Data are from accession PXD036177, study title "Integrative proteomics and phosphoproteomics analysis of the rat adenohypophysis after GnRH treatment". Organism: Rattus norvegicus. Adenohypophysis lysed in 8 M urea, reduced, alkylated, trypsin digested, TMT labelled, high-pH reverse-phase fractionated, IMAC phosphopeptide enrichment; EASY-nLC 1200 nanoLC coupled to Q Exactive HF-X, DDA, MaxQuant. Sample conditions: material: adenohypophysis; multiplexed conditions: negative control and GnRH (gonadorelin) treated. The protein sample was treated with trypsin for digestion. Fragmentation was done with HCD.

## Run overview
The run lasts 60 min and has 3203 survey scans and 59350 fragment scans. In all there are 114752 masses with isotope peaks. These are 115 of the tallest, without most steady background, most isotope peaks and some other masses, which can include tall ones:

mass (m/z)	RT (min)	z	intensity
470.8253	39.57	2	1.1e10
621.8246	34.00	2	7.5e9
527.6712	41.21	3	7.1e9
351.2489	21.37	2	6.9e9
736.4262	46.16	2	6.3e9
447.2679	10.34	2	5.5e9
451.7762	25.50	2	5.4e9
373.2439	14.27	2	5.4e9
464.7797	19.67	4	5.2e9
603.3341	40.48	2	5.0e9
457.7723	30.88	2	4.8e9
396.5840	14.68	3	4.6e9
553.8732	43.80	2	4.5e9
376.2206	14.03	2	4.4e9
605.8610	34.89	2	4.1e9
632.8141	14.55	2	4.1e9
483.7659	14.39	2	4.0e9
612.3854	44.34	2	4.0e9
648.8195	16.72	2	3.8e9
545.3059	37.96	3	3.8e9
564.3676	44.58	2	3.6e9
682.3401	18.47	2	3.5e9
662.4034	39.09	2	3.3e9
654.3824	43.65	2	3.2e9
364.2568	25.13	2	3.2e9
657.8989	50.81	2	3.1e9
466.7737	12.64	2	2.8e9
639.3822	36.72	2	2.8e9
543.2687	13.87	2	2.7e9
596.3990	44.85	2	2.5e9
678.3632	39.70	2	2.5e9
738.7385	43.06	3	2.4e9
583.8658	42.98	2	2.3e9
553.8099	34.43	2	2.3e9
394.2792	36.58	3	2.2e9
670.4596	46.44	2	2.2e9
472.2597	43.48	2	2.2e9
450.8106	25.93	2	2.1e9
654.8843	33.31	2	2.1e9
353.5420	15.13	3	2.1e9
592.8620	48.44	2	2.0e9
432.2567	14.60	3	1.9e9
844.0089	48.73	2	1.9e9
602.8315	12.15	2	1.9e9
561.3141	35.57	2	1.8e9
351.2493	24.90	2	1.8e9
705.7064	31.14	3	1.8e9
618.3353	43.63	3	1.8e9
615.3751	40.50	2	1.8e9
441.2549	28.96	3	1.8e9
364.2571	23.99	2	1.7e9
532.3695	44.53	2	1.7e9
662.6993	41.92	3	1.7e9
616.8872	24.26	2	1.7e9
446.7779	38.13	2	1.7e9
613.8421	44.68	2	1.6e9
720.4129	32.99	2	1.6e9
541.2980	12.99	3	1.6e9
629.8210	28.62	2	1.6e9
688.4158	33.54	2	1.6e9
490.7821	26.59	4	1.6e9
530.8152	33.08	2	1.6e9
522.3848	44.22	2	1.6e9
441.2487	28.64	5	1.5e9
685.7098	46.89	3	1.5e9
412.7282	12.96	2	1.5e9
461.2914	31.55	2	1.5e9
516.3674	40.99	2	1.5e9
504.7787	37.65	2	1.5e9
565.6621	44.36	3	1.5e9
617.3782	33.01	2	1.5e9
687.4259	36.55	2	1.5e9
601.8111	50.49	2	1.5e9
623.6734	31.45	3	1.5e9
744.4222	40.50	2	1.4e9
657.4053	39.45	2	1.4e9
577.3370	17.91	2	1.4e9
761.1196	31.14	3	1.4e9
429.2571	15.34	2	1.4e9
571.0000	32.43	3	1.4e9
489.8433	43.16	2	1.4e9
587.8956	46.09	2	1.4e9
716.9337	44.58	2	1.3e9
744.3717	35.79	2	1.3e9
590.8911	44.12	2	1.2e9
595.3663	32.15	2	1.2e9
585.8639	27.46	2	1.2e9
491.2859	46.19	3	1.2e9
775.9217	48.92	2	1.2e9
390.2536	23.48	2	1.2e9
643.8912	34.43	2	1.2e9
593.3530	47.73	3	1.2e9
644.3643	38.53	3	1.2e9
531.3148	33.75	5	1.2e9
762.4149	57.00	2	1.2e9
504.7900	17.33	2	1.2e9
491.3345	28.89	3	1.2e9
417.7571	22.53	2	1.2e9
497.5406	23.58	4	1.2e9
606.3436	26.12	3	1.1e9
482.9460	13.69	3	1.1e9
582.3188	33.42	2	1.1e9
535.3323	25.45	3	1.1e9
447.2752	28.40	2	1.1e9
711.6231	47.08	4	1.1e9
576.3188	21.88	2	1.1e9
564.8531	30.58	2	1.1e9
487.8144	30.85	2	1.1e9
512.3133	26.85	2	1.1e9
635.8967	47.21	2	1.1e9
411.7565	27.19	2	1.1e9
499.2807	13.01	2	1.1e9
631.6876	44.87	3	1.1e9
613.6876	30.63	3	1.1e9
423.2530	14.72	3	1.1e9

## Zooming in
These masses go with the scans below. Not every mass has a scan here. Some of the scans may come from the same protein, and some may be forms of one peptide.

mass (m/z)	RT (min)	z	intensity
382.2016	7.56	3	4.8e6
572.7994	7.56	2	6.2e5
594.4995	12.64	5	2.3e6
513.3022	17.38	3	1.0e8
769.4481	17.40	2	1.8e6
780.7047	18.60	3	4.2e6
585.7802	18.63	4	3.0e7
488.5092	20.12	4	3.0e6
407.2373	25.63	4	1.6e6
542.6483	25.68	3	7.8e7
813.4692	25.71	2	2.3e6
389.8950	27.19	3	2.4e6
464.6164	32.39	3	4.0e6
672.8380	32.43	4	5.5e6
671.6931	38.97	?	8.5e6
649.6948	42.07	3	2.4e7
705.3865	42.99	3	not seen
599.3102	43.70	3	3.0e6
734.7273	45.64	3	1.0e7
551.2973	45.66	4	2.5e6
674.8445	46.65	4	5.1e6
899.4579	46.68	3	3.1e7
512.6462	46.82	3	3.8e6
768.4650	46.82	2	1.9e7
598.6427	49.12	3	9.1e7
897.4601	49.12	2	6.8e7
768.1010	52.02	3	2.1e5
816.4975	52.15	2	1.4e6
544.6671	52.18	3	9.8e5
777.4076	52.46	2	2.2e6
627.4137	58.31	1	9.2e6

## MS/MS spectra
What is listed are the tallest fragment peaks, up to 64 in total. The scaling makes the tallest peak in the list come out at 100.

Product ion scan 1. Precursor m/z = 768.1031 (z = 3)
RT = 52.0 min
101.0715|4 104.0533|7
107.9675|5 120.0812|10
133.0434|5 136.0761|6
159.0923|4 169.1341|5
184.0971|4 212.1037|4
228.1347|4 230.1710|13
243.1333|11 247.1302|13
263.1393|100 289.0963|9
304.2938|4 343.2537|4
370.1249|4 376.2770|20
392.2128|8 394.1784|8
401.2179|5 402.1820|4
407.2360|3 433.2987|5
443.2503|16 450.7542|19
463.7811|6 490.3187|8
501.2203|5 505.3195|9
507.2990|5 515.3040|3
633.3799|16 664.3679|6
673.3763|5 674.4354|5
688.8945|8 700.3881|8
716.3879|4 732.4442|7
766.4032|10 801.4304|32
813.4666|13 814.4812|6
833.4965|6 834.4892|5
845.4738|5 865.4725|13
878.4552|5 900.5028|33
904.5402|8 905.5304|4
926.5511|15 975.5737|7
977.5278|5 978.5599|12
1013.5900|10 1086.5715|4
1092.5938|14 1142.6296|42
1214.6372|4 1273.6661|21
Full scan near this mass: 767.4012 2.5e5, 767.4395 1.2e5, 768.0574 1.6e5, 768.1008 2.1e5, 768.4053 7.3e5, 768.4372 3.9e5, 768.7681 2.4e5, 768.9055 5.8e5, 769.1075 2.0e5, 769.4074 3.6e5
Ions assigned:
ion	m/z
y1 +K[+229.1629]	376.2770
y2 +E	505.3195
y3 +Q	633.3799
y4 +V	732.4442
y5 +T	833.4965
y6 +A	904.5402
y7 +A	975.5737
b1 +[+229.1629]-L	343.2537
b5	700.3881
b6 +L	813.4666
b7 +L	926.5511
b8 +C[+57.0215]	1086.5715
b9 +Q	1214.6372
Imm-Q	101.0715
Imm-C(cam)	133.0434
intact tag	230.1710
Proposed peptide: [+229.1629]-LDNGALLC[+57.0215]QLAATVQEK[+229.1629]
Estimated confidence: confident, 99%
Next best: none

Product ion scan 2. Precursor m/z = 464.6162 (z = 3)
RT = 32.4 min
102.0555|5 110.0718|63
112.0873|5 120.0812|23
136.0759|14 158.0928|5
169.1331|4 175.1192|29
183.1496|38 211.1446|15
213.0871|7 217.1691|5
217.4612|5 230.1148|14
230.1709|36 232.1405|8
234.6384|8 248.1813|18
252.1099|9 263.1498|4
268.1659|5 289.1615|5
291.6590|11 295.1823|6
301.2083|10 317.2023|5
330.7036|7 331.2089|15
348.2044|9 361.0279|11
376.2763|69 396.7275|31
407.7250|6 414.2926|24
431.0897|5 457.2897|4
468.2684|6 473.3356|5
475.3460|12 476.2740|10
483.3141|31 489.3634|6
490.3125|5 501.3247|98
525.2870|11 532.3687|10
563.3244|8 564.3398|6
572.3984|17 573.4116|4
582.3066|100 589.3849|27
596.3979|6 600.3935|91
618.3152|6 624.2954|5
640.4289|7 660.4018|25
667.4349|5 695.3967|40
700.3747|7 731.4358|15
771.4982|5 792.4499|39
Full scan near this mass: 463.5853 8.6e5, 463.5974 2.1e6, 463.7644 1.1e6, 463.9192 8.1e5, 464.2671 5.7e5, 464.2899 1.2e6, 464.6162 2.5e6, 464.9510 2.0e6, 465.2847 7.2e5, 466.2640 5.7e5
Ions assigned:
ion	m/z
y1 +R	175.1192
y2 +G	232.1405
y3 +V	331.2089
y4 +H	468.2684
y4++	234.6384
y5 +G	525.2870
y5++	263.1498
y6 +G	582.3066
y6++	291.6590
y7 +L	695.3967
y7++	348.2044
y8 +P	792.4499
y8++	396.7275
b1 +[+229.1629]-A	301.2083
b2 +I	414.2926
b3 +S	501.3247
b4 +V	600.3935
y1-NH3	158.0928
b3-H2O	483.3141
a4	572.3984
internal-PL-CO	183.1496
internal-PL	211.1446
internal-GGH	252.1099
internal-PLG	268.1659
Imm-H	110.0718
Imm-R-NH3	112.0873
intact tag	230.1709
Proposed peptide: [+229.1629]-AISVPLGGHVGR
Estimated confidence: confident, 99%
Next best: none

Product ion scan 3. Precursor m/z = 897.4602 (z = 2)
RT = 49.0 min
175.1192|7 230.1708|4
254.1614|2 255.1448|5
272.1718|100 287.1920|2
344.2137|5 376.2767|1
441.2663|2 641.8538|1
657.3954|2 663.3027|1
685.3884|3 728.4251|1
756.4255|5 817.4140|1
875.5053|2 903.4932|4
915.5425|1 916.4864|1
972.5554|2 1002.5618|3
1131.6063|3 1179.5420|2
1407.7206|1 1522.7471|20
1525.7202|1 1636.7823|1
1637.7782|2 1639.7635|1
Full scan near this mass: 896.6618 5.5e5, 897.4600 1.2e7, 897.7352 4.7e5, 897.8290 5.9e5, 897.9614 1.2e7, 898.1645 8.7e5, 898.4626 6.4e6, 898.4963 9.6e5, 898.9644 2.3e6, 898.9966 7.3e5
Ions assigned:
ion	m/z
y1 +R	175.1192
y2 +P	272.1718
b1 +[+229.1629]-G	287.1920
b2 +G	344.2137
b3 +P	441.2663
b5 +PF	685.3884
b6 +A	756.4255
b7 +F	903.4932
b8 +V	1002.5618
b9 +E	1131.6063
b11 +FE	1407.7206
b12 +D	1522.7471
y2-H2O	254.1614
y2-NH3	255.1448
a5	657.3954
a6	728.4251
intact tag	230.1708
Proposed peptide: [+229.1629]-GGPPFAFVEFEDPR
Estimated confidence: confident, 99%
Next best: none

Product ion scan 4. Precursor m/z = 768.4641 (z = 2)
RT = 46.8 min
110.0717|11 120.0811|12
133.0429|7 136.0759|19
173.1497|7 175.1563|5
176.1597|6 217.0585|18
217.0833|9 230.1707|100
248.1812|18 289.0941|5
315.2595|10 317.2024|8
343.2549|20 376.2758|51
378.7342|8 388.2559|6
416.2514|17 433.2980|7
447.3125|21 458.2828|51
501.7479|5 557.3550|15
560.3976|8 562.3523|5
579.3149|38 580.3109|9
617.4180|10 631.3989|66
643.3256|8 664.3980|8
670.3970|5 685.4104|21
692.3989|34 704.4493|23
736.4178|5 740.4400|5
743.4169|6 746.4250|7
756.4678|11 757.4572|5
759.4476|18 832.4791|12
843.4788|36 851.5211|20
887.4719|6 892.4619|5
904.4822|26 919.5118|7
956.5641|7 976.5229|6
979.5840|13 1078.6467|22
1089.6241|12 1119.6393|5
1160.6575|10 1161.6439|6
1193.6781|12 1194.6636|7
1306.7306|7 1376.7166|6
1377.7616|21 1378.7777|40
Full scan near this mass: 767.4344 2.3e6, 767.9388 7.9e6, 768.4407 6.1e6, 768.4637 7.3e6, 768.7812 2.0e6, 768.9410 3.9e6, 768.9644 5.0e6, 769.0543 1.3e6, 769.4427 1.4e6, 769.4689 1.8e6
Ions assigned:
ion	m/z
y1 +K[+229.1629]	376.2758
y2 +A	447.3125
y3 +L	560.3976
y4 +G	617.4180
y5 +S	704.4493
y6 +F	851.5211
y7 +Q	979.5840
y8 +V	1078.6467
y9 +D	1193.6781
b1 +[+229.1629]-L	343.2549
b2 +D	458.2828
b3 +V	557.3550
b4 +Q	685.4104
b5 +F	832.4791
b6 +S	919.5118
b7 +G	976.5229
b8 +L	1089.6241
b9 +A	1160.6575
a1	315.2595
Imm-F	120.0811
intact tag	230.1707
Proposed peptide: [+229.1629]-LDVQFSGLAK[+229.1629]
Estimated confidence: confident, 99%
Next best: none

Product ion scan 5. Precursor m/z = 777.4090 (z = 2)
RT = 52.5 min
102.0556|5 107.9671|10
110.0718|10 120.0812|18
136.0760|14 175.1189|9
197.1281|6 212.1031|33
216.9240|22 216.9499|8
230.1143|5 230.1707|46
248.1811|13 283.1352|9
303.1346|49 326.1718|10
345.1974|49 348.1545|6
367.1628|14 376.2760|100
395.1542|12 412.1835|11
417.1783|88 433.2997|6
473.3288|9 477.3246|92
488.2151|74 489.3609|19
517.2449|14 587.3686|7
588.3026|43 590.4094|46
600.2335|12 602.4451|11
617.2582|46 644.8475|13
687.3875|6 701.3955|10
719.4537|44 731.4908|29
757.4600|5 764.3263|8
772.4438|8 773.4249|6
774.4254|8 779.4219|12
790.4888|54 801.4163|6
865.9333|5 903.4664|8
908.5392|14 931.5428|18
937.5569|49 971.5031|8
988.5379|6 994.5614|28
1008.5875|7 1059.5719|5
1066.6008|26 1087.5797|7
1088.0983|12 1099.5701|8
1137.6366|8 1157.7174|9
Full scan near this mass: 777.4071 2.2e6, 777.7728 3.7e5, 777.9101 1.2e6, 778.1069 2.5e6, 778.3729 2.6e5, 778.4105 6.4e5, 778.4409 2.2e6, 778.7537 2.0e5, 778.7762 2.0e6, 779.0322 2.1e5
Ions assigned: no ion series assigned
Proposed peptide: no peptide assigned

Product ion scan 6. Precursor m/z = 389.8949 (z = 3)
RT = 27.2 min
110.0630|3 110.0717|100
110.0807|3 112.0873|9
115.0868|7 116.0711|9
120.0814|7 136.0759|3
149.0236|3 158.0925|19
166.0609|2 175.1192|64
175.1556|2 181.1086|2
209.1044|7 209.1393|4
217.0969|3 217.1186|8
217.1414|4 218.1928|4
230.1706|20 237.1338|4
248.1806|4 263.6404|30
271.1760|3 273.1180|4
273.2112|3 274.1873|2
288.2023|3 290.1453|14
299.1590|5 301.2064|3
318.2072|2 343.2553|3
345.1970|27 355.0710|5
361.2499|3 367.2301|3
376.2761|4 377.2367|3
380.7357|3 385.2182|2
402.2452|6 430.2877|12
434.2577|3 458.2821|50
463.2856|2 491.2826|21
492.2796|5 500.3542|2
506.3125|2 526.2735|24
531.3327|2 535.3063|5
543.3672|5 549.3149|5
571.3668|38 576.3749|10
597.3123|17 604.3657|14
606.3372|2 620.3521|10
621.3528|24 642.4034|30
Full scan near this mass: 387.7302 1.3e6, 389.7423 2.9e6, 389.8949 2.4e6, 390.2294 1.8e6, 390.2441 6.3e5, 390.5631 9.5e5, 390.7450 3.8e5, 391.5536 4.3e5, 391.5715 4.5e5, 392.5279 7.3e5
Ions assigned:
ion	m/z
y1 +R	175.1192
y2 +D	290.1453
y4 +HV	526.2735
y4++	263.6404
y5 +A	597.3123
y5++	299.1590
b1 +[+229.1629]-D	345.1970
b2 +L	458.2821
b3 +L	571.3668
b4 +A	642.4034
y1-NH3	158.0925
y2-NH3	273.1180
a2	430.2877
a3	543.3672
internal-AH-CO	181.1086
internal-AH	209.1044
internal-HV-CO	209.1393
internal-HV	237.1338
Imm-H	110.0717
Imm-R-NH3	112.0873
intact tag	230.1706
Proposed peptide: [+229.1629]-DLLAHVDR
Estimated confidence: confident, 98%
Next best: none

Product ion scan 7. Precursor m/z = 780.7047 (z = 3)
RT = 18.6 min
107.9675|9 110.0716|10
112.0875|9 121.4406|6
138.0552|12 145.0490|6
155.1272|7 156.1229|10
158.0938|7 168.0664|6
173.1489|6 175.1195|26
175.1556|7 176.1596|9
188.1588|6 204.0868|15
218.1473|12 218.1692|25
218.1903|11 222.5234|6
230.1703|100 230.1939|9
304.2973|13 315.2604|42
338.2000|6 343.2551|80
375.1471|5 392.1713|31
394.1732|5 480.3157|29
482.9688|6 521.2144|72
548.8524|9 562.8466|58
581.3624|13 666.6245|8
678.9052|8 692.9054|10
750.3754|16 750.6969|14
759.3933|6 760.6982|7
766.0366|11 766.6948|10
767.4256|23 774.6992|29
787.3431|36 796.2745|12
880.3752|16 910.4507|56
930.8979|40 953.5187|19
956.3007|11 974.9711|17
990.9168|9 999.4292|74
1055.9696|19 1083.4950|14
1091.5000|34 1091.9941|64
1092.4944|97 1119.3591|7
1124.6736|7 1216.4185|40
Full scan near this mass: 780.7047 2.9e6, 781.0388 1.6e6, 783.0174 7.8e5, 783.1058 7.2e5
Ions assigned:
ion	m/z
y1 +R	175.1195
y3 +C[+57.0215]G	392.1713
y4 +E	521.2144
y6 +C[+57.0215]D	796.2745
y7 +C[+57.0215]	956.3007
y8 +Y	1119.3591
y9 +P	1216.4185
y10++ +K[+229.1629]	787.3431
y12++ +GE	880.3752
y13++ +T	930.8979
y14++ +H	999.4292
y14+++	666.6245
b1 +[+229.1629]-I	343.2551
b2 +H	480.3157
b3 +T	581.3624
b5 +GE	767.4256
b6++ +K[+229.1629]	562.8466
b8++ +PY	692.9054
b11++ +C[+57.0215]C[+57.0215]D	910.4507
b12++ +E	974.9711
b14++ +C[+57.0215]G	1083.4950
y1-NH3	158.0938
y3-NH3	375.1471
y14-NH3++	990.9168
a1	315.2604
p-H2O+++	774.6992
Imm-H	110.0716
Imm-R-NH3	112.0875
intact tag	230.1703
Proposed peptide: [+229.1629]-IHTGEK[+229.1629]PYC[+57.0215]C[+57.0215]DEC[+57.0215]GR
Estimated confidence: confident, 99%
Next best: none

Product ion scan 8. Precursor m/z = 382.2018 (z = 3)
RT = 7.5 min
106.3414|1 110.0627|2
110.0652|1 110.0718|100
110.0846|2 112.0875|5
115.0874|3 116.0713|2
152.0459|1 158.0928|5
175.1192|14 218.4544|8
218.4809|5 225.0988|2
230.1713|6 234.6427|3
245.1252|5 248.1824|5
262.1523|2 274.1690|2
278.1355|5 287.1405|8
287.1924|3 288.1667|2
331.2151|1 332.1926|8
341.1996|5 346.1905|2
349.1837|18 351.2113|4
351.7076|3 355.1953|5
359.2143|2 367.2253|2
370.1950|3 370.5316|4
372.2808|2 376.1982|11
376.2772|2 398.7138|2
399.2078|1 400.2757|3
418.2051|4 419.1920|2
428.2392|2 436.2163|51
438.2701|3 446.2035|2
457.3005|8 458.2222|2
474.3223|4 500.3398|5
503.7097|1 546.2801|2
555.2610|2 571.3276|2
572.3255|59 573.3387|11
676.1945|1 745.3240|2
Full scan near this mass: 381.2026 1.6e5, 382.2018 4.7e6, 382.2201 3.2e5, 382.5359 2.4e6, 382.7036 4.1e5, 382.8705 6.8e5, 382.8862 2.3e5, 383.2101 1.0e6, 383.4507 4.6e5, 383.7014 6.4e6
Ions assigned:
ion	m/z
y1 +R	175.1192
y2 +S	262.1523
y3 +S	349.1837
y4 +S	436.2163
y5++ +H	287.1405
y7 +GD	745.3240
b1 +[+229.1629]-G	287.1924
b2 +L	400.2757
b3 +G	457.3005
b4 +D	572.3255
b5++ +H	355.1953
b6++ +S	398.7138
y1-NH3	158.0928
y2-NH3	245.1252
y4-H2O	418.2051
y4-NH3	419.1920
y5-H2O	555.2610
y5-H2O++	278.1355
b5-H2O++	346.1905
a2	372.2808
p-H2O+++	376.1982
internal-HS	225.0988
Imm-H	110.0718
Imm-R-NH3	112.0875
intact tag	230.1713
Proposed peptide: [+229.1629]-GLGDHSSSR
Estimated confidence: confident, 99%
Next best: none

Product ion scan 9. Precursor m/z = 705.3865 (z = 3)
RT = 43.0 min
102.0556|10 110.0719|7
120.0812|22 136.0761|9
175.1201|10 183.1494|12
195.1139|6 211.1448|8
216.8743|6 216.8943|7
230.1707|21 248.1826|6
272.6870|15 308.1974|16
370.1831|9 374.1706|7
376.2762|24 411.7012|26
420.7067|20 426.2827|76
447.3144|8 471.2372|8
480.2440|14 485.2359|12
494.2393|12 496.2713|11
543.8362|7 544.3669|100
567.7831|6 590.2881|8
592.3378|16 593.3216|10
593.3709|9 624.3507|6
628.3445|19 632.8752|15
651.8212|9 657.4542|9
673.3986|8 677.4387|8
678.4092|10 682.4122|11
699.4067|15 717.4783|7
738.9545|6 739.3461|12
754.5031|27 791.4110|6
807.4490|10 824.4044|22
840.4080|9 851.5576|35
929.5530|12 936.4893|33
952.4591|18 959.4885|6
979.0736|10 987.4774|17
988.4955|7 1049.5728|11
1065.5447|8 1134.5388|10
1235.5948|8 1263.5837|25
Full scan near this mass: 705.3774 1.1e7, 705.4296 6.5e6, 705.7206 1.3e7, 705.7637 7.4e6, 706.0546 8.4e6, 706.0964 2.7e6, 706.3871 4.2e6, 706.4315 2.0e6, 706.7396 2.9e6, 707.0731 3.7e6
Ions assigned:
ion	m/z
y1 +K[+229.1629]	376.2762
y2 +A	447.3144
y3 +P	544.3669
y3++	272.6870
y4 +L	657.4542
y5 +P	754.5031
y6 +P	851.5576
y6++	426.2827
b2 +[+229.1629]-EH	496.2713
b4++ +QD	370.1831
b5 +T	840.4080
b5++	420.7067
b6 +F	987.4774
b6++	494.2393
b7 +F	1134.5388
b8 +E	1263.5837
b5-H2O++	411.7012
b6-H2O++	485.2359
a8	1235.5948
internal-PL-CO	183.1494
internal-PP	195.1139
internal-PL	211.1448
internal-PPL	308.1974
internal-FEP	374.1706
Imm-E	102.0556
Imm-H	110.0719
Imm-F	120.0812
intact tag	230.1707
Proposed peptide: [+229.1629]-EHQDTFFEPPLPAK[+229.1629]
Estimated confidence: confident, 99%
Next best: none

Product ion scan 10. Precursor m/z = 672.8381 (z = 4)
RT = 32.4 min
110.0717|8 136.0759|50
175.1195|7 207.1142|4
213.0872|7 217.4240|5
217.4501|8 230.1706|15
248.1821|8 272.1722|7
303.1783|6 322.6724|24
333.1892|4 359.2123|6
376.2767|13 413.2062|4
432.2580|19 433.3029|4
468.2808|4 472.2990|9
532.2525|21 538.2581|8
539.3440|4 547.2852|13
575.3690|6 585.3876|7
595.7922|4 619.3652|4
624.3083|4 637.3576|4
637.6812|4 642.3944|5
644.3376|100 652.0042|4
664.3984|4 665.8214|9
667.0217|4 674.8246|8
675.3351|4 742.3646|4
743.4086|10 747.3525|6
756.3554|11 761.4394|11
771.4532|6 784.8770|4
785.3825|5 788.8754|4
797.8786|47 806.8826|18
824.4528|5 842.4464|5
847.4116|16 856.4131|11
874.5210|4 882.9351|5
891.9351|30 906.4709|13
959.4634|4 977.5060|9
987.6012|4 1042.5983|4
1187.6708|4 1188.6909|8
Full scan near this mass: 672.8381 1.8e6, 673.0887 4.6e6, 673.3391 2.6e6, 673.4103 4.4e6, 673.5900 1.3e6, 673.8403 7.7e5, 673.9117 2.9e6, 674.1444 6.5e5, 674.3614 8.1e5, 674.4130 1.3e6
Ions assigned:
ion	m/z
y1 +R	175.1195
y3 +TG	333.1892
y4 +V	432.2580
y5 +D	547.2852
y6 +P	644.3376
y6++	322.6724
y7 +V	743.4086
y8 +Y	906.4709
y9 +A	977.5060
b2 +[+229.1629]-TH	468.2808
b5 +IQD	824.4528
b8++ +NHD	595.7922
b9++ +G	624.3083
b10++ +T	674.8246
b11++ +Y	756.3554
b12++ +T	806.8826
b12+++	538.2581
b13++ +V	856.4131
b14++ +A	891.9351
b10-H2O++	665.8214
b11-H2O++	747.3525
b12-H2O++	797.8786
b13-H2O++	847.4116
b14-H2O++	882.9351
internal-PD	213.0872
internal-PDVT	413.2062
Imm-H	110.0717
Imm-Y	136.0759
intact tag	230.1706
Proposed peptide: [+229.1629]-THIQDNHDGTYTVAYVPDVTGR
Estimated confidence: confident, 99%
Next best: none
Probably co-isolated: [+229.1629]-ELIGEAAGK[+229.1629]/2 at m/z 673.41, with y1 376.2767, b2 472.2990, y4 575.3690, y6 761.4394, y7 874.5210, y8 987.6012

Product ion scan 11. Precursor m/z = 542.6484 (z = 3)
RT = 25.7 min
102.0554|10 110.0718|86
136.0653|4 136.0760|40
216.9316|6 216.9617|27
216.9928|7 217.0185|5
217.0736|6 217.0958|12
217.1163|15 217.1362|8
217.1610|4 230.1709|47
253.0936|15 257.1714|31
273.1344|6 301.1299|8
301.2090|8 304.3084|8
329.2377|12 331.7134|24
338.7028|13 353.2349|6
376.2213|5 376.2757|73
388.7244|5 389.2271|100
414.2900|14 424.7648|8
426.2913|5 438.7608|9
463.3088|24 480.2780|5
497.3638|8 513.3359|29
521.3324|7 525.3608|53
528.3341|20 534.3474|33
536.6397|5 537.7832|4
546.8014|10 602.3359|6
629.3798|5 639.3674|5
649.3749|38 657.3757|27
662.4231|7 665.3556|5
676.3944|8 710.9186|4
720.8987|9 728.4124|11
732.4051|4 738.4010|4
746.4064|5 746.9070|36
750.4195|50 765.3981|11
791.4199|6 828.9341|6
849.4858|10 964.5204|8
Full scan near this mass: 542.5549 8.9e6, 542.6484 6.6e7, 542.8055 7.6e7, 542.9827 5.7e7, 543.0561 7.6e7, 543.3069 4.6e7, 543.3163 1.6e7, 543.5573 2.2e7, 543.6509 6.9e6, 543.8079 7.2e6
Ions assigned:
ion	m/z
y1 +K[+229.1629]	376.2757
y2 +S	463.3088
y3 +A	534.3474
y4 +D	649.3749
y5 +T	750.4195
y6 +V	849.4858
y7 +D	964.5204
b1 +[+229.1629]-V	329.2377
b2 +P	426.2913
b3 +V	525.3608
b4 +H	662.4231
b4++	331.7134
b5++ +D	389.2271
b6++ +V	438.7608
b8++ +TD	546.8014
y5-H2O	732.4051
b7-H2O++	480.2780
a3	497.3638
p-H2O+++	536.6397
internal-HD	253.0936
Imm-H	110.0718
intact tag	230.1709
Proposed peptide: [+229.1629]-VPVHDVTDASK[+229.1629]
Estimated confidence: confident, 99%
Next best: none

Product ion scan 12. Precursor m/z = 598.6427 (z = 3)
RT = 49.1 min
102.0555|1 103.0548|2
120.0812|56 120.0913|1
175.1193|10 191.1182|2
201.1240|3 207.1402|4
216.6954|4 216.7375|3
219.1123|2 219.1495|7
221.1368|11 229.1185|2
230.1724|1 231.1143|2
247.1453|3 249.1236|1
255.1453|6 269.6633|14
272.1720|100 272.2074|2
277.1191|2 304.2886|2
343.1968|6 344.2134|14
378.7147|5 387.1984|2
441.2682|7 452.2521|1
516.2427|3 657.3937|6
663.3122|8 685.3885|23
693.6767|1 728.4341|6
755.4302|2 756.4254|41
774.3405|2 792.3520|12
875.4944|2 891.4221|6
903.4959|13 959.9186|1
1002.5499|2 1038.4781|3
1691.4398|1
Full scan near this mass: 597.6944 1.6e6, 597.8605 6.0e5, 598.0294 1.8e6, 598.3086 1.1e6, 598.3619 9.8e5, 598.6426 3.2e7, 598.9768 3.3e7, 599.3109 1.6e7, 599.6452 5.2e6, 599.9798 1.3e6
Same neutral mass as scan 3, in a different charge state and at about the same time. Shared peaks include that scan's b2, b3, b5, b6, b7, y1 and y2.
Ions assigned:
ion	m/z
y1 +R	175.1193
y2 +P	272.1720
y3 +D	387.1984
y4 +E	516.2427
y5 +F	663.3122
y6 +E	792.3520
y7 +V	891.4221
b2 +[+229.1629]-GG	344.2134
b3 +P	441.2682
b5 +PF	685.3885
b6 +A	756.4254
b7 +F	903.4959
y2-NH3	255.1453
y6-H2O	774.3405
a5	657.3937
a6	728.4341
a7	875.4944
internal-FA-CO	191.1182
internal-VE-CO	201.1240
internal-FA	219.1123
internal-FV-CO	219.1495
internal-VE	229.1185
internal-FV	247.1453
internal-EF-CO	249.1236
internal-EF	277.1191
Imm-E	102.0555
Imm-F	120.0812
intact tag	230.1724
Proposed peptide: [+229.1629]-GGPPFAFVEFEDPR
Estimated confidence: confident, 99%
Next best: none

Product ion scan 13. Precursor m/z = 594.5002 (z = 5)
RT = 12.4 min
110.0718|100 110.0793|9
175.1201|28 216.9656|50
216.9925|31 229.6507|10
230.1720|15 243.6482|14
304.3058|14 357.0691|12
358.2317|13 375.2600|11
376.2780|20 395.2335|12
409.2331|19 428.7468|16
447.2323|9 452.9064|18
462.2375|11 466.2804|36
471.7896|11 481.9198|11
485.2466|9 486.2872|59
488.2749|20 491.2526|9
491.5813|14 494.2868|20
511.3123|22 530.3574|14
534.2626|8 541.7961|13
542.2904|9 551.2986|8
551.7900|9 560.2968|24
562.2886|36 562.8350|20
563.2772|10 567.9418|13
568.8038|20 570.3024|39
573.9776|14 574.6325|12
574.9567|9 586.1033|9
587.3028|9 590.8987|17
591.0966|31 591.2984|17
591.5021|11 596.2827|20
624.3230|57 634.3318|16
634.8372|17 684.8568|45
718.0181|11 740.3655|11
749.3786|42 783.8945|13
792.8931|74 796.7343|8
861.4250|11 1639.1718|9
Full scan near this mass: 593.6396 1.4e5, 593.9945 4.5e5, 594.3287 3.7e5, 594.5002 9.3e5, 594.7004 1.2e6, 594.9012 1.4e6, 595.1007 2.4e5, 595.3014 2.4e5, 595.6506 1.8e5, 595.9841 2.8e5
Ions assigned:
ion	m/z
y1 +R	175.1201
y4 +PPP	466.2804
y7++ +FSR	428.7468
y9++ +PE	541.7961
y10++ +G	570.3024
y11++ +Q	634.3318
y12++ +T	684.8568
y13++ +E	749.3786
y14++ +S	792.8931
y15++ +H	861.4250
y19+++	718.0181
b1 +[+229.1629]-Q	358.2317
b2 +Q	486.2872
b5++ +PPH	409.2331
b8++ +SSQ	560.2968
b9++ +Q	624.3230
b10+++ +H	462.2375
b11+++ +S	491.2526
b12+++ +E	534.2626
b13+++ +T	567.9418
y13-H2O++	740.3655
y14-H2O++	783.8945
p-H2O^5	590.8987
p-NH3^5	591.0966
Imm-H	110.0718
intact tag	230.1720
p-NH3^5 iso1	591.2984
p-NH3^5 iso2	591.5021
y11++ iso1	634.8372
Proposed peptide: [+229.1629]-QQPPHSSQQHSETQGPEFSRPPPR
Estimated confidence: confident, 99%
Next best: none

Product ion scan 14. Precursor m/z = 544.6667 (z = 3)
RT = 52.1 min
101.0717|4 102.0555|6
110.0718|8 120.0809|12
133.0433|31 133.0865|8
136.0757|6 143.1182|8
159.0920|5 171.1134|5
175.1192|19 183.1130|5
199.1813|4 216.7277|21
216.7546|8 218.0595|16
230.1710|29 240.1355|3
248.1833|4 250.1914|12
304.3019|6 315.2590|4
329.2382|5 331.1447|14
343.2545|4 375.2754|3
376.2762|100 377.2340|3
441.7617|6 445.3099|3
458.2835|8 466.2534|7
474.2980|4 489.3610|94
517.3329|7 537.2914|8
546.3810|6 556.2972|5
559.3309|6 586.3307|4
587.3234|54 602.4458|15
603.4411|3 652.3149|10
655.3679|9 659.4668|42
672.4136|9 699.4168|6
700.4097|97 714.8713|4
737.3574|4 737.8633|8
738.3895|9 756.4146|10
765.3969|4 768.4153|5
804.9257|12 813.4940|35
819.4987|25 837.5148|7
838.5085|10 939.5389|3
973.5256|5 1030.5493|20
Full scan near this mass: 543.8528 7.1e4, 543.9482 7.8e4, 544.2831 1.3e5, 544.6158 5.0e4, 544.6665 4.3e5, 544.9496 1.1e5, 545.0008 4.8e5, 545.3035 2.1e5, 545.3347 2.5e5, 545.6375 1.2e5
Ions assigned:
ion	m/z
y1 +K[+229.1629]	376.2762
y2 +I	489.3610
y3 +L	602.4458
y4 +G	659.4668
y5 +C[+57.0215]	819.4987
b1 +[+229.1629]-V	329.2382
b2 +E	458.2835
b3 +E	587.3234
b4 +I	700.4097
b5 +I	813.4940
b6 +C[+57.0215]	973.5256
b7 +G	1030.5493
a3	559.3309
a4	672.4136
internal-GL-CO	143.1182
internal-GL	171.1134
internal-C[+57.0215]G	218.0595
internal-IC[+57.0215]G	331.1447
Imm-E	102.0555
Imm-C(cam)	133.0433
intact tag	230.1710
Proposed peptide: [+229.1629]-VEEIIC[+57.0215]GLIK[+229.1629]
Estimated confidence: confident, 99%
Next best: none

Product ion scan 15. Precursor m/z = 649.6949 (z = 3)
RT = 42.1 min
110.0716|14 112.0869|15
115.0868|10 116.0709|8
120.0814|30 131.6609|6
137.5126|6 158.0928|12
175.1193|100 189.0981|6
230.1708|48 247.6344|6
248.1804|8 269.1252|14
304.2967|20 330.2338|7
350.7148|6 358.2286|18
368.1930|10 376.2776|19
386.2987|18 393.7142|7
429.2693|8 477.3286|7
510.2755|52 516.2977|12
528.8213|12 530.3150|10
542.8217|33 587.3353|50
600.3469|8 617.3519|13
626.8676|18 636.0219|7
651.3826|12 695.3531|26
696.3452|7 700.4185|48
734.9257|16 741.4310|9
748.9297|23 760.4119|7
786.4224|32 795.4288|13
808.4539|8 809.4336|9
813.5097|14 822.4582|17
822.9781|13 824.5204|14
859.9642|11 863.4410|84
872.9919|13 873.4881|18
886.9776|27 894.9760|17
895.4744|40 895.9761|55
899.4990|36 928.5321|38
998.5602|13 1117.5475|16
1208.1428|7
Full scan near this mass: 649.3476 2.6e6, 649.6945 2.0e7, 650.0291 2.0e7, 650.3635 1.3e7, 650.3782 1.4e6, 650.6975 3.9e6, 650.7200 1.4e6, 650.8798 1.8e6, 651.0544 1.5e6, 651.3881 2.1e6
Ions assigned:
ion	m/z
y1 +R	175.1193
y5	695.3531
y7 +PA	863.4410
y8++ +R	510.2755
y14++	795.4288
b1 +[+229.1629]-Q	358.2286
b2 +A	429.2693
b3 +S	516.2977
b4 +A	587.3353
b5 +L	700.4185
b6 +I	813.5097
b7 +D	928.5321
b8++ +R	542.8217
b10++ +PA	626.8676
b12++ +PF	748.9297
b13++ +F	822.4582
b14++ +E	886.9776
y1-NH3	158.0928
y9-NH3	1117.5475
y14-H2O++	786.4224
a1	330.2338
Imm-R-NH3	112.0869
Imm-F	120.0814
intact tag	230.1708
Proposed peptide: [+229.1629]-QASALIDRPAPFFER
Estimated confidence: confident, 99%
Next best: none

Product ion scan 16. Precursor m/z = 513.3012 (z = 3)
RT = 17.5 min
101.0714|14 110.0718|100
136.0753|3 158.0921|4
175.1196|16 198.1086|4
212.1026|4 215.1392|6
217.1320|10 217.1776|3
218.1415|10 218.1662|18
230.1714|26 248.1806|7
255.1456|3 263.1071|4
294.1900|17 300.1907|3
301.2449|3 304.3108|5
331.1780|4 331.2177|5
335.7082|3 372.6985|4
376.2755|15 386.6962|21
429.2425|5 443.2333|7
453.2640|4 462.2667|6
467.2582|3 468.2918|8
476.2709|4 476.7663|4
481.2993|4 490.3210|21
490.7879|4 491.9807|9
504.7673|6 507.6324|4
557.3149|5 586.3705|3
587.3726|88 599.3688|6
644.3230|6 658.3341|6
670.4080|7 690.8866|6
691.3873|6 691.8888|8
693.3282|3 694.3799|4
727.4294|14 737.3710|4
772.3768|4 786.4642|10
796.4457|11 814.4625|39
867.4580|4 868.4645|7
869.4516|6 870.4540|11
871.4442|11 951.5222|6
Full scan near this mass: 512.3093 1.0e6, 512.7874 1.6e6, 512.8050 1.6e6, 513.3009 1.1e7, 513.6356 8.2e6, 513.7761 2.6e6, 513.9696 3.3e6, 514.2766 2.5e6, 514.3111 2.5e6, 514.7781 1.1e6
Ions assigned:
ion	m/z
y1 +K[+229.1629]	376.2755
y2 +N	490.3210
y3 +P	587.3726
y3++	294.1900
b4	599.3688
b5 +A	670.4080
b6 +G	727.4294
b7 +S	814.4625
b8 +H	951.5222
b8++	476.2709
b7-H2O	796.4457
b8-H2O++	467.2582
a1	301.2449
a7	786.4642
internal-PN	212.1026
Imm-H	110.0718
intact tag	230.1714
Proposed peptide: [+229.1629]-VNVGAGSHPNK[+229.1629]
Estimated confidence: confident, 99%
Next best: none

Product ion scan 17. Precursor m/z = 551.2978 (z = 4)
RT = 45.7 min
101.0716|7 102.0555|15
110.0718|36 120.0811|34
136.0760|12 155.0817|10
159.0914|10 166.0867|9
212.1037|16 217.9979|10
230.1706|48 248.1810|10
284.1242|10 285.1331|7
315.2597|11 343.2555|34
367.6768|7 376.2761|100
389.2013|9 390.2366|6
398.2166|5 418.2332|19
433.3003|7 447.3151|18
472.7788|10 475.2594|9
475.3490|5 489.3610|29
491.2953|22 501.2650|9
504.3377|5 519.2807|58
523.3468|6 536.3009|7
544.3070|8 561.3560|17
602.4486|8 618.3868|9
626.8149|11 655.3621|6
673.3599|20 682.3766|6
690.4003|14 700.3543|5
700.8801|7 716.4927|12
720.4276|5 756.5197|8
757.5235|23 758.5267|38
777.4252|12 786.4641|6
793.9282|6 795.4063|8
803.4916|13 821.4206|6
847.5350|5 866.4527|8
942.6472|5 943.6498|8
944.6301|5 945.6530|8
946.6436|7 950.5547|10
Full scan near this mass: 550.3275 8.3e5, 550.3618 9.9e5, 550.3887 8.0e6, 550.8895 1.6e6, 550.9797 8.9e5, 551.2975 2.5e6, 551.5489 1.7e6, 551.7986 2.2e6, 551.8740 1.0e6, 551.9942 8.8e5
Ions assigned:
ion	m/z
y1 +K[+229.1629]	376.2761
y2 +A	447.3151
y3 +N	561.3560
y4 +E	690.4003
y5 +L	803.4916
y6 +F	950.5547
y7++ +H	544.3070
y12++	793.9282
b2 +[+229.1629]-GM	418.2332
b3 +T	519.2807
b5 +PG	673.3599
b10++	626.8149
b11++ +F	700.3543
b13++ +LE	821.4206
y5-NH3	786.4641
b3-H2O	501.2650
a2	390.2366
internal-PG	155.0817
internal-PGE	284.1242
internal-HF	285.1331
internal-IHF	398.2166
Imm-E	102.0555
Imm-H	110.0718
Imm-F	120.0811
intact tag	230.1706
Proposed peptide: [+229.1629]-GMTPGEAEIHFLENAK[+229.1629]
Estimated confidence: confident, 99%
Next best: none

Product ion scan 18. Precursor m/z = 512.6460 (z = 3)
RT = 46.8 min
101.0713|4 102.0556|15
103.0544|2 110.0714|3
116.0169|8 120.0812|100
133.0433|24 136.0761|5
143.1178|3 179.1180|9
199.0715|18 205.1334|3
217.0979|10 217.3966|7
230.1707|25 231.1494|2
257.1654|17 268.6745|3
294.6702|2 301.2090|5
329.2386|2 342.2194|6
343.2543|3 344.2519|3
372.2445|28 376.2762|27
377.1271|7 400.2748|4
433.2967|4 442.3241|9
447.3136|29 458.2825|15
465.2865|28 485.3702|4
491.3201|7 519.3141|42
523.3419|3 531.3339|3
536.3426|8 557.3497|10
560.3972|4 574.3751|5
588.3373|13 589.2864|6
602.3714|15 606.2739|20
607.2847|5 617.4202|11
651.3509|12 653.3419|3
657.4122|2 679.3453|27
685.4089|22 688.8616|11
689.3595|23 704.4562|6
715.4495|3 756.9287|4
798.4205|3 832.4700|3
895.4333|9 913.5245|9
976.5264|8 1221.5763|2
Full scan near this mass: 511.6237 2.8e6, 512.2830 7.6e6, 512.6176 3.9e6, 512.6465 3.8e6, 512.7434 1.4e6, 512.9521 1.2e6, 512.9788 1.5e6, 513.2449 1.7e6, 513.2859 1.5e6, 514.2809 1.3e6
The same neutral mass as scan 4, in a different charge state and at about the same time. Recurring here: that scan's b4, b5, b7, y1, y2, y3, y4 and y5.
Ions assigned:
ion	m/z
y1 +K[+229.1629]	376.2762
y2 +A	447.3136
y3 +L	560.3972
y4 +G	617.4202
y5 +S	704.4562
b1 +[+229.1629]-L	343.2543
b2 +D	458.2825
b3 +V	557.3497
b4 +Q	685.4089
b5 +F	832.4700
b7 +SG	976.5264
y9-H2O++	588.3373
a4	657.4122
Imm-Q	101.0713
Imm-F	120.0812
intact tag	230.1707
Proposed peptide: [+229.1629]-LDVQFSGLAK[+229.1629]
Estimated confidence: confident, 99%
Next best: none

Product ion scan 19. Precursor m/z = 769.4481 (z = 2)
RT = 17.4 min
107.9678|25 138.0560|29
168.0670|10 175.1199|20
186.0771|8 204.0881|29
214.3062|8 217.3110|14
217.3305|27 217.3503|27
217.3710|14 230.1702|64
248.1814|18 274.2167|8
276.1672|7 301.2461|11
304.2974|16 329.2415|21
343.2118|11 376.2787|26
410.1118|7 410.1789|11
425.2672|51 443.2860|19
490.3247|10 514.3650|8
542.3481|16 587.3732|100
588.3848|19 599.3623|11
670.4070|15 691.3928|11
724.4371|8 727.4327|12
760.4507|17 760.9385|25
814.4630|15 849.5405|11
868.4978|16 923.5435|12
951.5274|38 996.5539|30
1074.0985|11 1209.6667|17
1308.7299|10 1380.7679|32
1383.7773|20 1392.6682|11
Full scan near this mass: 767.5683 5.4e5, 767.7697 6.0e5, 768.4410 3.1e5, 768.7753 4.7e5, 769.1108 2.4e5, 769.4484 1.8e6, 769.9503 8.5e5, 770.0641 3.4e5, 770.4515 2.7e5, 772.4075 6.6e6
Same neutral mass as scan 16, at another charge and at about the same time. The peaks in common include that scan's b4, b5, b6, b7, b8, y1, y2 and y3.
Ions assigned:
ion	m/z
y1 +K[+229.1629]	376.2787
y2 +N	490.3247
y3 +P	587.3732
y4 +H	724.4371
y6 +GS	868.4978
y8 +GA	996.5539
y10 +NV	1209.6667
b1 +[+229.1629]-V	329.2415
b2 +N	443.2860
b3 +V	542.3481
b4 +G	599.3623
b5 +A	670.4070
b6 +G	727.4327
b7 +S	814.4630
b8 +H	951.5274
b2-H2O	425.2672
a1	301.2461
a3	514.3650
p-H2O++	760.4507
p-NH3++	760.9385
intact tag	230.1702
Proposed peptide: [+229.1629]-VNVGAGSHPNK[+229.1629]
Estimated confidence: confident, 99%
Next best: none

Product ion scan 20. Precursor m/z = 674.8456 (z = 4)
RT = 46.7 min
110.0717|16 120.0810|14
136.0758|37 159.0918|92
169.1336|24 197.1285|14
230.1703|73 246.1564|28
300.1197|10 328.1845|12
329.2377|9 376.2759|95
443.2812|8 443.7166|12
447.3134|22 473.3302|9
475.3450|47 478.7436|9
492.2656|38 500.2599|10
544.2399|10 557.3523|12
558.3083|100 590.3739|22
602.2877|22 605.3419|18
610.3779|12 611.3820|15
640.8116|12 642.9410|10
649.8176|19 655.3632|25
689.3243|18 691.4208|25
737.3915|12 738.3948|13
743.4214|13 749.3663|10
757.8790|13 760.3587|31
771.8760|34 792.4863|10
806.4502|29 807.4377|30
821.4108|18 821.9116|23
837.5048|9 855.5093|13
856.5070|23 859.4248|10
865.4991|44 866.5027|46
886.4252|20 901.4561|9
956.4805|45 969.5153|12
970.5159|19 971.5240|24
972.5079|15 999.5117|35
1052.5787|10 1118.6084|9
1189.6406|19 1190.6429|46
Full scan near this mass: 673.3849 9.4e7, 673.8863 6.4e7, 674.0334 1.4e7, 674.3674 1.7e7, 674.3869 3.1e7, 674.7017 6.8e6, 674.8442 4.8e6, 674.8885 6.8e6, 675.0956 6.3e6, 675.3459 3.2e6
Ions assigned:
ion	m/z
y2 +AR	246.1564
y6	602.2877
y7 +S	689.3243
y8 +A	760.3587
y9 +V	859.4248
y10 +P	956.4805
y10++	478.7436
b4	749.3663
b5 +H	886.4252
b5++	443.7166
b6 +I	999.5117
b6++	500.2599
b9++ +PDS	649.8176
b11++ +PF	771.8760
b12++ +V	821.4108
b9-H2O++	640.8116
internal-PDS	300.1197
internal-PDSPF	544.2399
Imm-H	110.0717
Imm-F	120.0810
intact tag	230.1703
b12++ iso1	821.9116
Proposed peptide: [+229.1629]-FNEEHIPDSPFVVPVASPSGDAR
Estimated confidence: confident, 99%
Next best: none
Probably co-isolated: [+229.1629]-NVDPPIWYDTDVK[+229.1629]/3 at m/z 674.03, with y1 376.2759, b2 443.2812, y2 475.3450, b3 558.3083, y3 590.3739, b4 655.3632, y4 691.4208, y5 806.4502, b6 865.4991, y6 969.5153

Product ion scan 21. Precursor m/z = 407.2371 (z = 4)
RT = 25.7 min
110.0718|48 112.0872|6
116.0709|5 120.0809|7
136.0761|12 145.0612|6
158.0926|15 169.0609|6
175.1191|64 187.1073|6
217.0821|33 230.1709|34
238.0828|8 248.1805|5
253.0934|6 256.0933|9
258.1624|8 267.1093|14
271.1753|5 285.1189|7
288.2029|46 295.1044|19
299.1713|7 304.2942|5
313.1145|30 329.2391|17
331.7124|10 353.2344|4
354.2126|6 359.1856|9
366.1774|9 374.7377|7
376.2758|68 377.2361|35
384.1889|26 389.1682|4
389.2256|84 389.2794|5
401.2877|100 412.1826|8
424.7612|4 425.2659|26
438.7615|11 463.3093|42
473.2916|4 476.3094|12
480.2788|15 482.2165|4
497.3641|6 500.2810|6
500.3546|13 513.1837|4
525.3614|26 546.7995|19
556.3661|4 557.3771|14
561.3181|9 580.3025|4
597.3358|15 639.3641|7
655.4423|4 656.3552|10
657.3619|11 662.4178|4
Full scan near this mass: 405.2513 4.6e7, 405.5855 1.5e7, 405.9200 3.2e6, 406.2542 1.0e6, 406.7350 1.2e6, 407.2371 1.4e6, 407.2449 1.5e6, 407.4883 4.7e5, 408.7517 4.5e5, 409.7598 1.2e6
The same neutral mass as scan 11, at another charge and at about the same time. The peaks in common include scan 11's b3, b4, b4++, b5++, b6++, b8++, y1 and y2.
Ions assigned:
ion	m/z
y1 +K[+229.1629]	376.2758
y2 +S	463.3093
b1 +[+229.1629]-V	329.2391
b3 +PV	525.3614
b4 +H	662.4178
b4++	331.7124
b5++ +D	389.2256
b6++ +V	438.7615
b8++ +TD	546.7995
b7-H2O++	480.2788
a3	497.3641
Imm-H	110.0718
intact tag	230.1709
Proposed peptide: [+229.1629]-VPVHDVTDASK[+229.1629]
Estimated confidence: confident, 99%
Next best: none

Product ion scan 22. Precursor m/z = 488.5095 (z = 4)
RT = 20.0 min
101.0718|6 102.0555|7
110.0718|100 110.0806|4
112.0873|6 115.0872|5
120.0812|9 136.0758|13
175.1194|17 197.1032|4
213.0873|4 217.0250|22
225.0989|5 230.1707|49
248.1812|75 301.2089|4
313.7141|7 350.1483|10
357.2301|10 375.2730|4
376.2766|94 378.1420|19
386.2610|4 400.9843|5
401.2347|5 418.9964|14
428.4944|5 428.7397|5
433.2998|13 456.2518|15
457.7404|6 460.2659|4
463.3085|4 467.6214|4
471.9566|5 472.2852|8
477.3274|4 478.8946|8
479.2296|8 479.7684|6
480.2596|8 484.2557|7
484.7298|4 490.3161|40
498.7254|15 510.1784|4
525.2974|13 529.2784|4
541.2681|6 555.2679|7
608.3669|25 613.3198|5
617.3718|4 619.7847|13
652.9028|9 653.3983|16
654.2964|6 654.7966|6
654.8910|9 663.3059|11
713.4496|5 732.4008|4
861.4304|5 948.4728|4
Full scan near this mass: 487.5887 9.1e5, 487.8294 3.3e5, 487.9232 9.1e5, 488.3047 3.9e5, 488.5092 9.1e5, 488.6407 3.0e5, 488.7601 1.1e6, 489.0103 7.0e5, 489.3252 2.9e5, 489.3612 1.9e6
Ions assigned:
ion	m/z
y1 +K[+229.1629]	376.2766
y3++ +HL	313.7141
y4 +S	713.4496
y4++	357.2301
b9++	619.7847
b10++ +S	663.3059
b10-H2O++	654.2964
b10-NH3++	654.7966
p-NH3++++	484.2557
Imm-H	110.0718
Imm-R-NH3	112.0873
intact tag	230.1707
Proposed peptide: [+229.1629]-VTGDDSMRM[+15.9949]SHLK[+229.1629]
Estimated confidence: possible, 45%
Next best: [+229.1629]-VTGDDSM[+15.9949]RMSHLK[+229.1629] - possible, 45%
Localization is not certain.

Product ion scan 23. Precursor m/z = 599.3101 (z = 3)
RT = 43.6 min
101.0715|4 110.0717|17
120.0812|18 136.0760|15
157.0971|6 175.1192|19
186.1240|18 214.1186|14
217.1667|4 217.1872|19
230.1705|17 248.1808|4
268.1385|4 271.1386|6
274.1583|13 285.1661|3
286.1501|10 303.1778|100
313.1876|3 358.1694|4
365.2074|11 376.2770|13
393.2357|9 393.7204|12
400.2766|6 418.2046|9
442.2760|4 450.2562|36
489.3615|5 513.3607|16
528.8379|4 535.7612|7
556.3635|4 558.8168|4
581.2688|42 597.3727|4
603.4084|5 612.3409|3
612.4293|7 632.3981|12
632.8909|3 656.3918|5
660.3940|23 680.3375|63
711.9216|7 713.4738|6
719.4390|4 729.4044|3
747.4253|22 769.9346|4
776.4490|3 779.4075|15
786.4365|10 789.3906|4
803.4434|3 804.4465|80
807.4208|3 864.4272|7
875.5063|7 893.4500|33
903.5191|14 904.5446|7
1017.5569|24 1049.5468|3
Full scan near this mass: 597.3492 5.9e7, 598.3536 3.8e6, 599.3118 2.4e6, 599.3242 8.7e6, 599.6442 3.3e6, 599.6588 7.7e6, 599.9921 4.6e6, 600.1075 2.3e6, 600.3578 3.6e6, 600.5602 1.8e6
Ions assigned: no ion series assigned
Proposed peptide: no peptide assigned
A peptide near this m/z would explain some peaks: [+229.1629]-YGPLSGVNVVYDQR/3 at m/z 599.32, with y1 175.1192, y2 303.1778, y3 418.2046, b2 450.2562, y4 581.2688, b4 660.3940, y5 680.3375, b5 747.4253, y6 779.4075, b6 804.4465, y7 893.4500, b7 903.5191, b8 1017.5569

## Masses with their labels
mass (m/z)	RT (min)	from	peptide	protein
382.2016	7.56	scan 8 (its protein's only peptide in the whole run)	[+229.1629]-GLGDHSSSR	Sorbs2 (rests on one peptide)
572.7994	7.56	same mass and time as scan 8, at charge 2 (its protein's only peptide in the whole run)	[+229.1629]-GLGDHSSSR	Sorbs2 (rests on one peptide)
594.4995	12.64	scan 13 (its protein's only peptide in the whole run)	[+229.1629]-QQPPHSSQQHSETQGPEFSRPPPR	Coq9 (rests on one peptide)
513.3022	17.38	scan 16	[+229.1629]-VNVGAGSHPNK[+229.1629]	Flna
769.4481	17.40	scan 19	[+229.1629]-VNVGAGSHPNK[+229.1629]	Flna
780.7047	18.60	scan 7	[+229.1629]-IHTGEK[+229.1629]PYC[+57.0215]C[+57.0215]DEC[+57.0215]GR	Znf22
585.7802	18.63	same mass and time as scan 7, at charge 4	[+229.1629]-IHTGEK[+229.1629]PYC[+57.0215]C[+57.0215]DEC[+57.0215]GR	Znf22
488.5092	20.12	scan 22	[+229.1629]-VTGDDSMRM[+15.9949]SHLK[+229.1629] (site uncertain)	Flna
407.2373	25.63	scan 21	[+229.1629]-VPVHDVTDASK[+229.1629]	Flna
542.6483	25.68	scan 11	[+229.1629]-VPVHDVTDASK[+229.1629]	Flna
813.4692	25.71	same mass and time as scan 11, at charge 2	[+229.1629]-VPVHDVTDASK[+229.1629]	Flna
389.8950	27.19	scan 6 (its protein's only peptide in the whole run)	[+229.1629]-DLLAHVDR	Fam151a (rests on one peptide)
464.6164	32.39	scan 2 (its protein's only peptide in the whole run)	[+229.1629]-AISVPLGGHVGR	Ddr1 (rests on one peptide)
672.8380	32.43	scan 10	[+229.1629]-THIQDNHDGTYTVAYVPDVTGR	Flna
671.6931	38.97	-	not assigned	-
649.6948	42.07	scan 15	[+229.1629]-QASALIDRPAPFFER	Epb41l1
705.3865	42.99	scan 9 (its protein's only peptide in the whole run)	[+229.1629]-EHQDTFFEPPLPAK[+229.1629]	Paox (rests on one peptide)
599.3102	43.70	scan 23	not assigned	-
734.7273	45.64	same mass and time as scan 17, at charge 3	[+229.1629]-GMTPGEAEIHFLENAK[+229.1629]	Epb41l1
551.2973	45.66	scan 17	[+229.1629]-GMTPGEAEIHFLENAK[+229.1629]	Epb41l1
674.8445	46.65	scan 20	[+229.1629]-FNEEHIPDSPFVVPVASPSGDAR	Flna
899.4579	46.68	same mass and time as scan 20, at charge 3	[+229.1629]-FNEEHIPDSPFVVPVASPSGDAR	Flna
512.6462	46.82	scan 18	[+229.1629]-LDVQFSGLAK[+229.1629]	Flna
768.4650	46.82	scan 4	[+229.1629]-LDVQFSGLAK[+229.1629]	Flna
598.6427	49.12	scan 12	[+229.1629]-GGPPFAFVEFEDPR	Srsf1
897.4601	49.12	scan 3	[+229.1629]-GGPPFAFVEFEDPR	Srsf1
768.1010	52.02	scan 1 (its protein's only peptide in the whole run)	[+229.1629]-LDNGALLC[+57.0215]QLAATVQEK[+229.1629]	Gas2 (rests on one peptide)
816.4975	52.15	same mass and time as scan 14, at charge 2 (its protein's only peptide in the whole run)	[+229.1629]-VEEIIC[+57.0215]GLIK[+229.1629]	Nt5c3a (rests on one peptide)
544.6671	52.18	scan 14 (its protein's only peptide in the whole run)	[+229.1629]-VEEIIC[+57.0215]GLIK[+229.1629]	Nt5c3a (rests on one peptide)
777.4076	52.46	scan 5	not assigned	-
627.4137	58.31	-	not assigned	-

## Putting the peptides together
- Scans 4, 10, 11, 16, 18, 19, 20, 21 and 22: 6 peptides of Filamin A (Flna, A0A8I5ZV49). These scans cover residues 761-771, 907-916, 1440-1450, 1594-1615, 1952-1964 and 2311-2333 of its 2647 residues.
- Scans 15 and 17: 2 peptides of Band 4.1-like protein 1 (Epb41l1, Q9WTP0). These scans cover residues 263-278 and 405-419 of its 879 residues.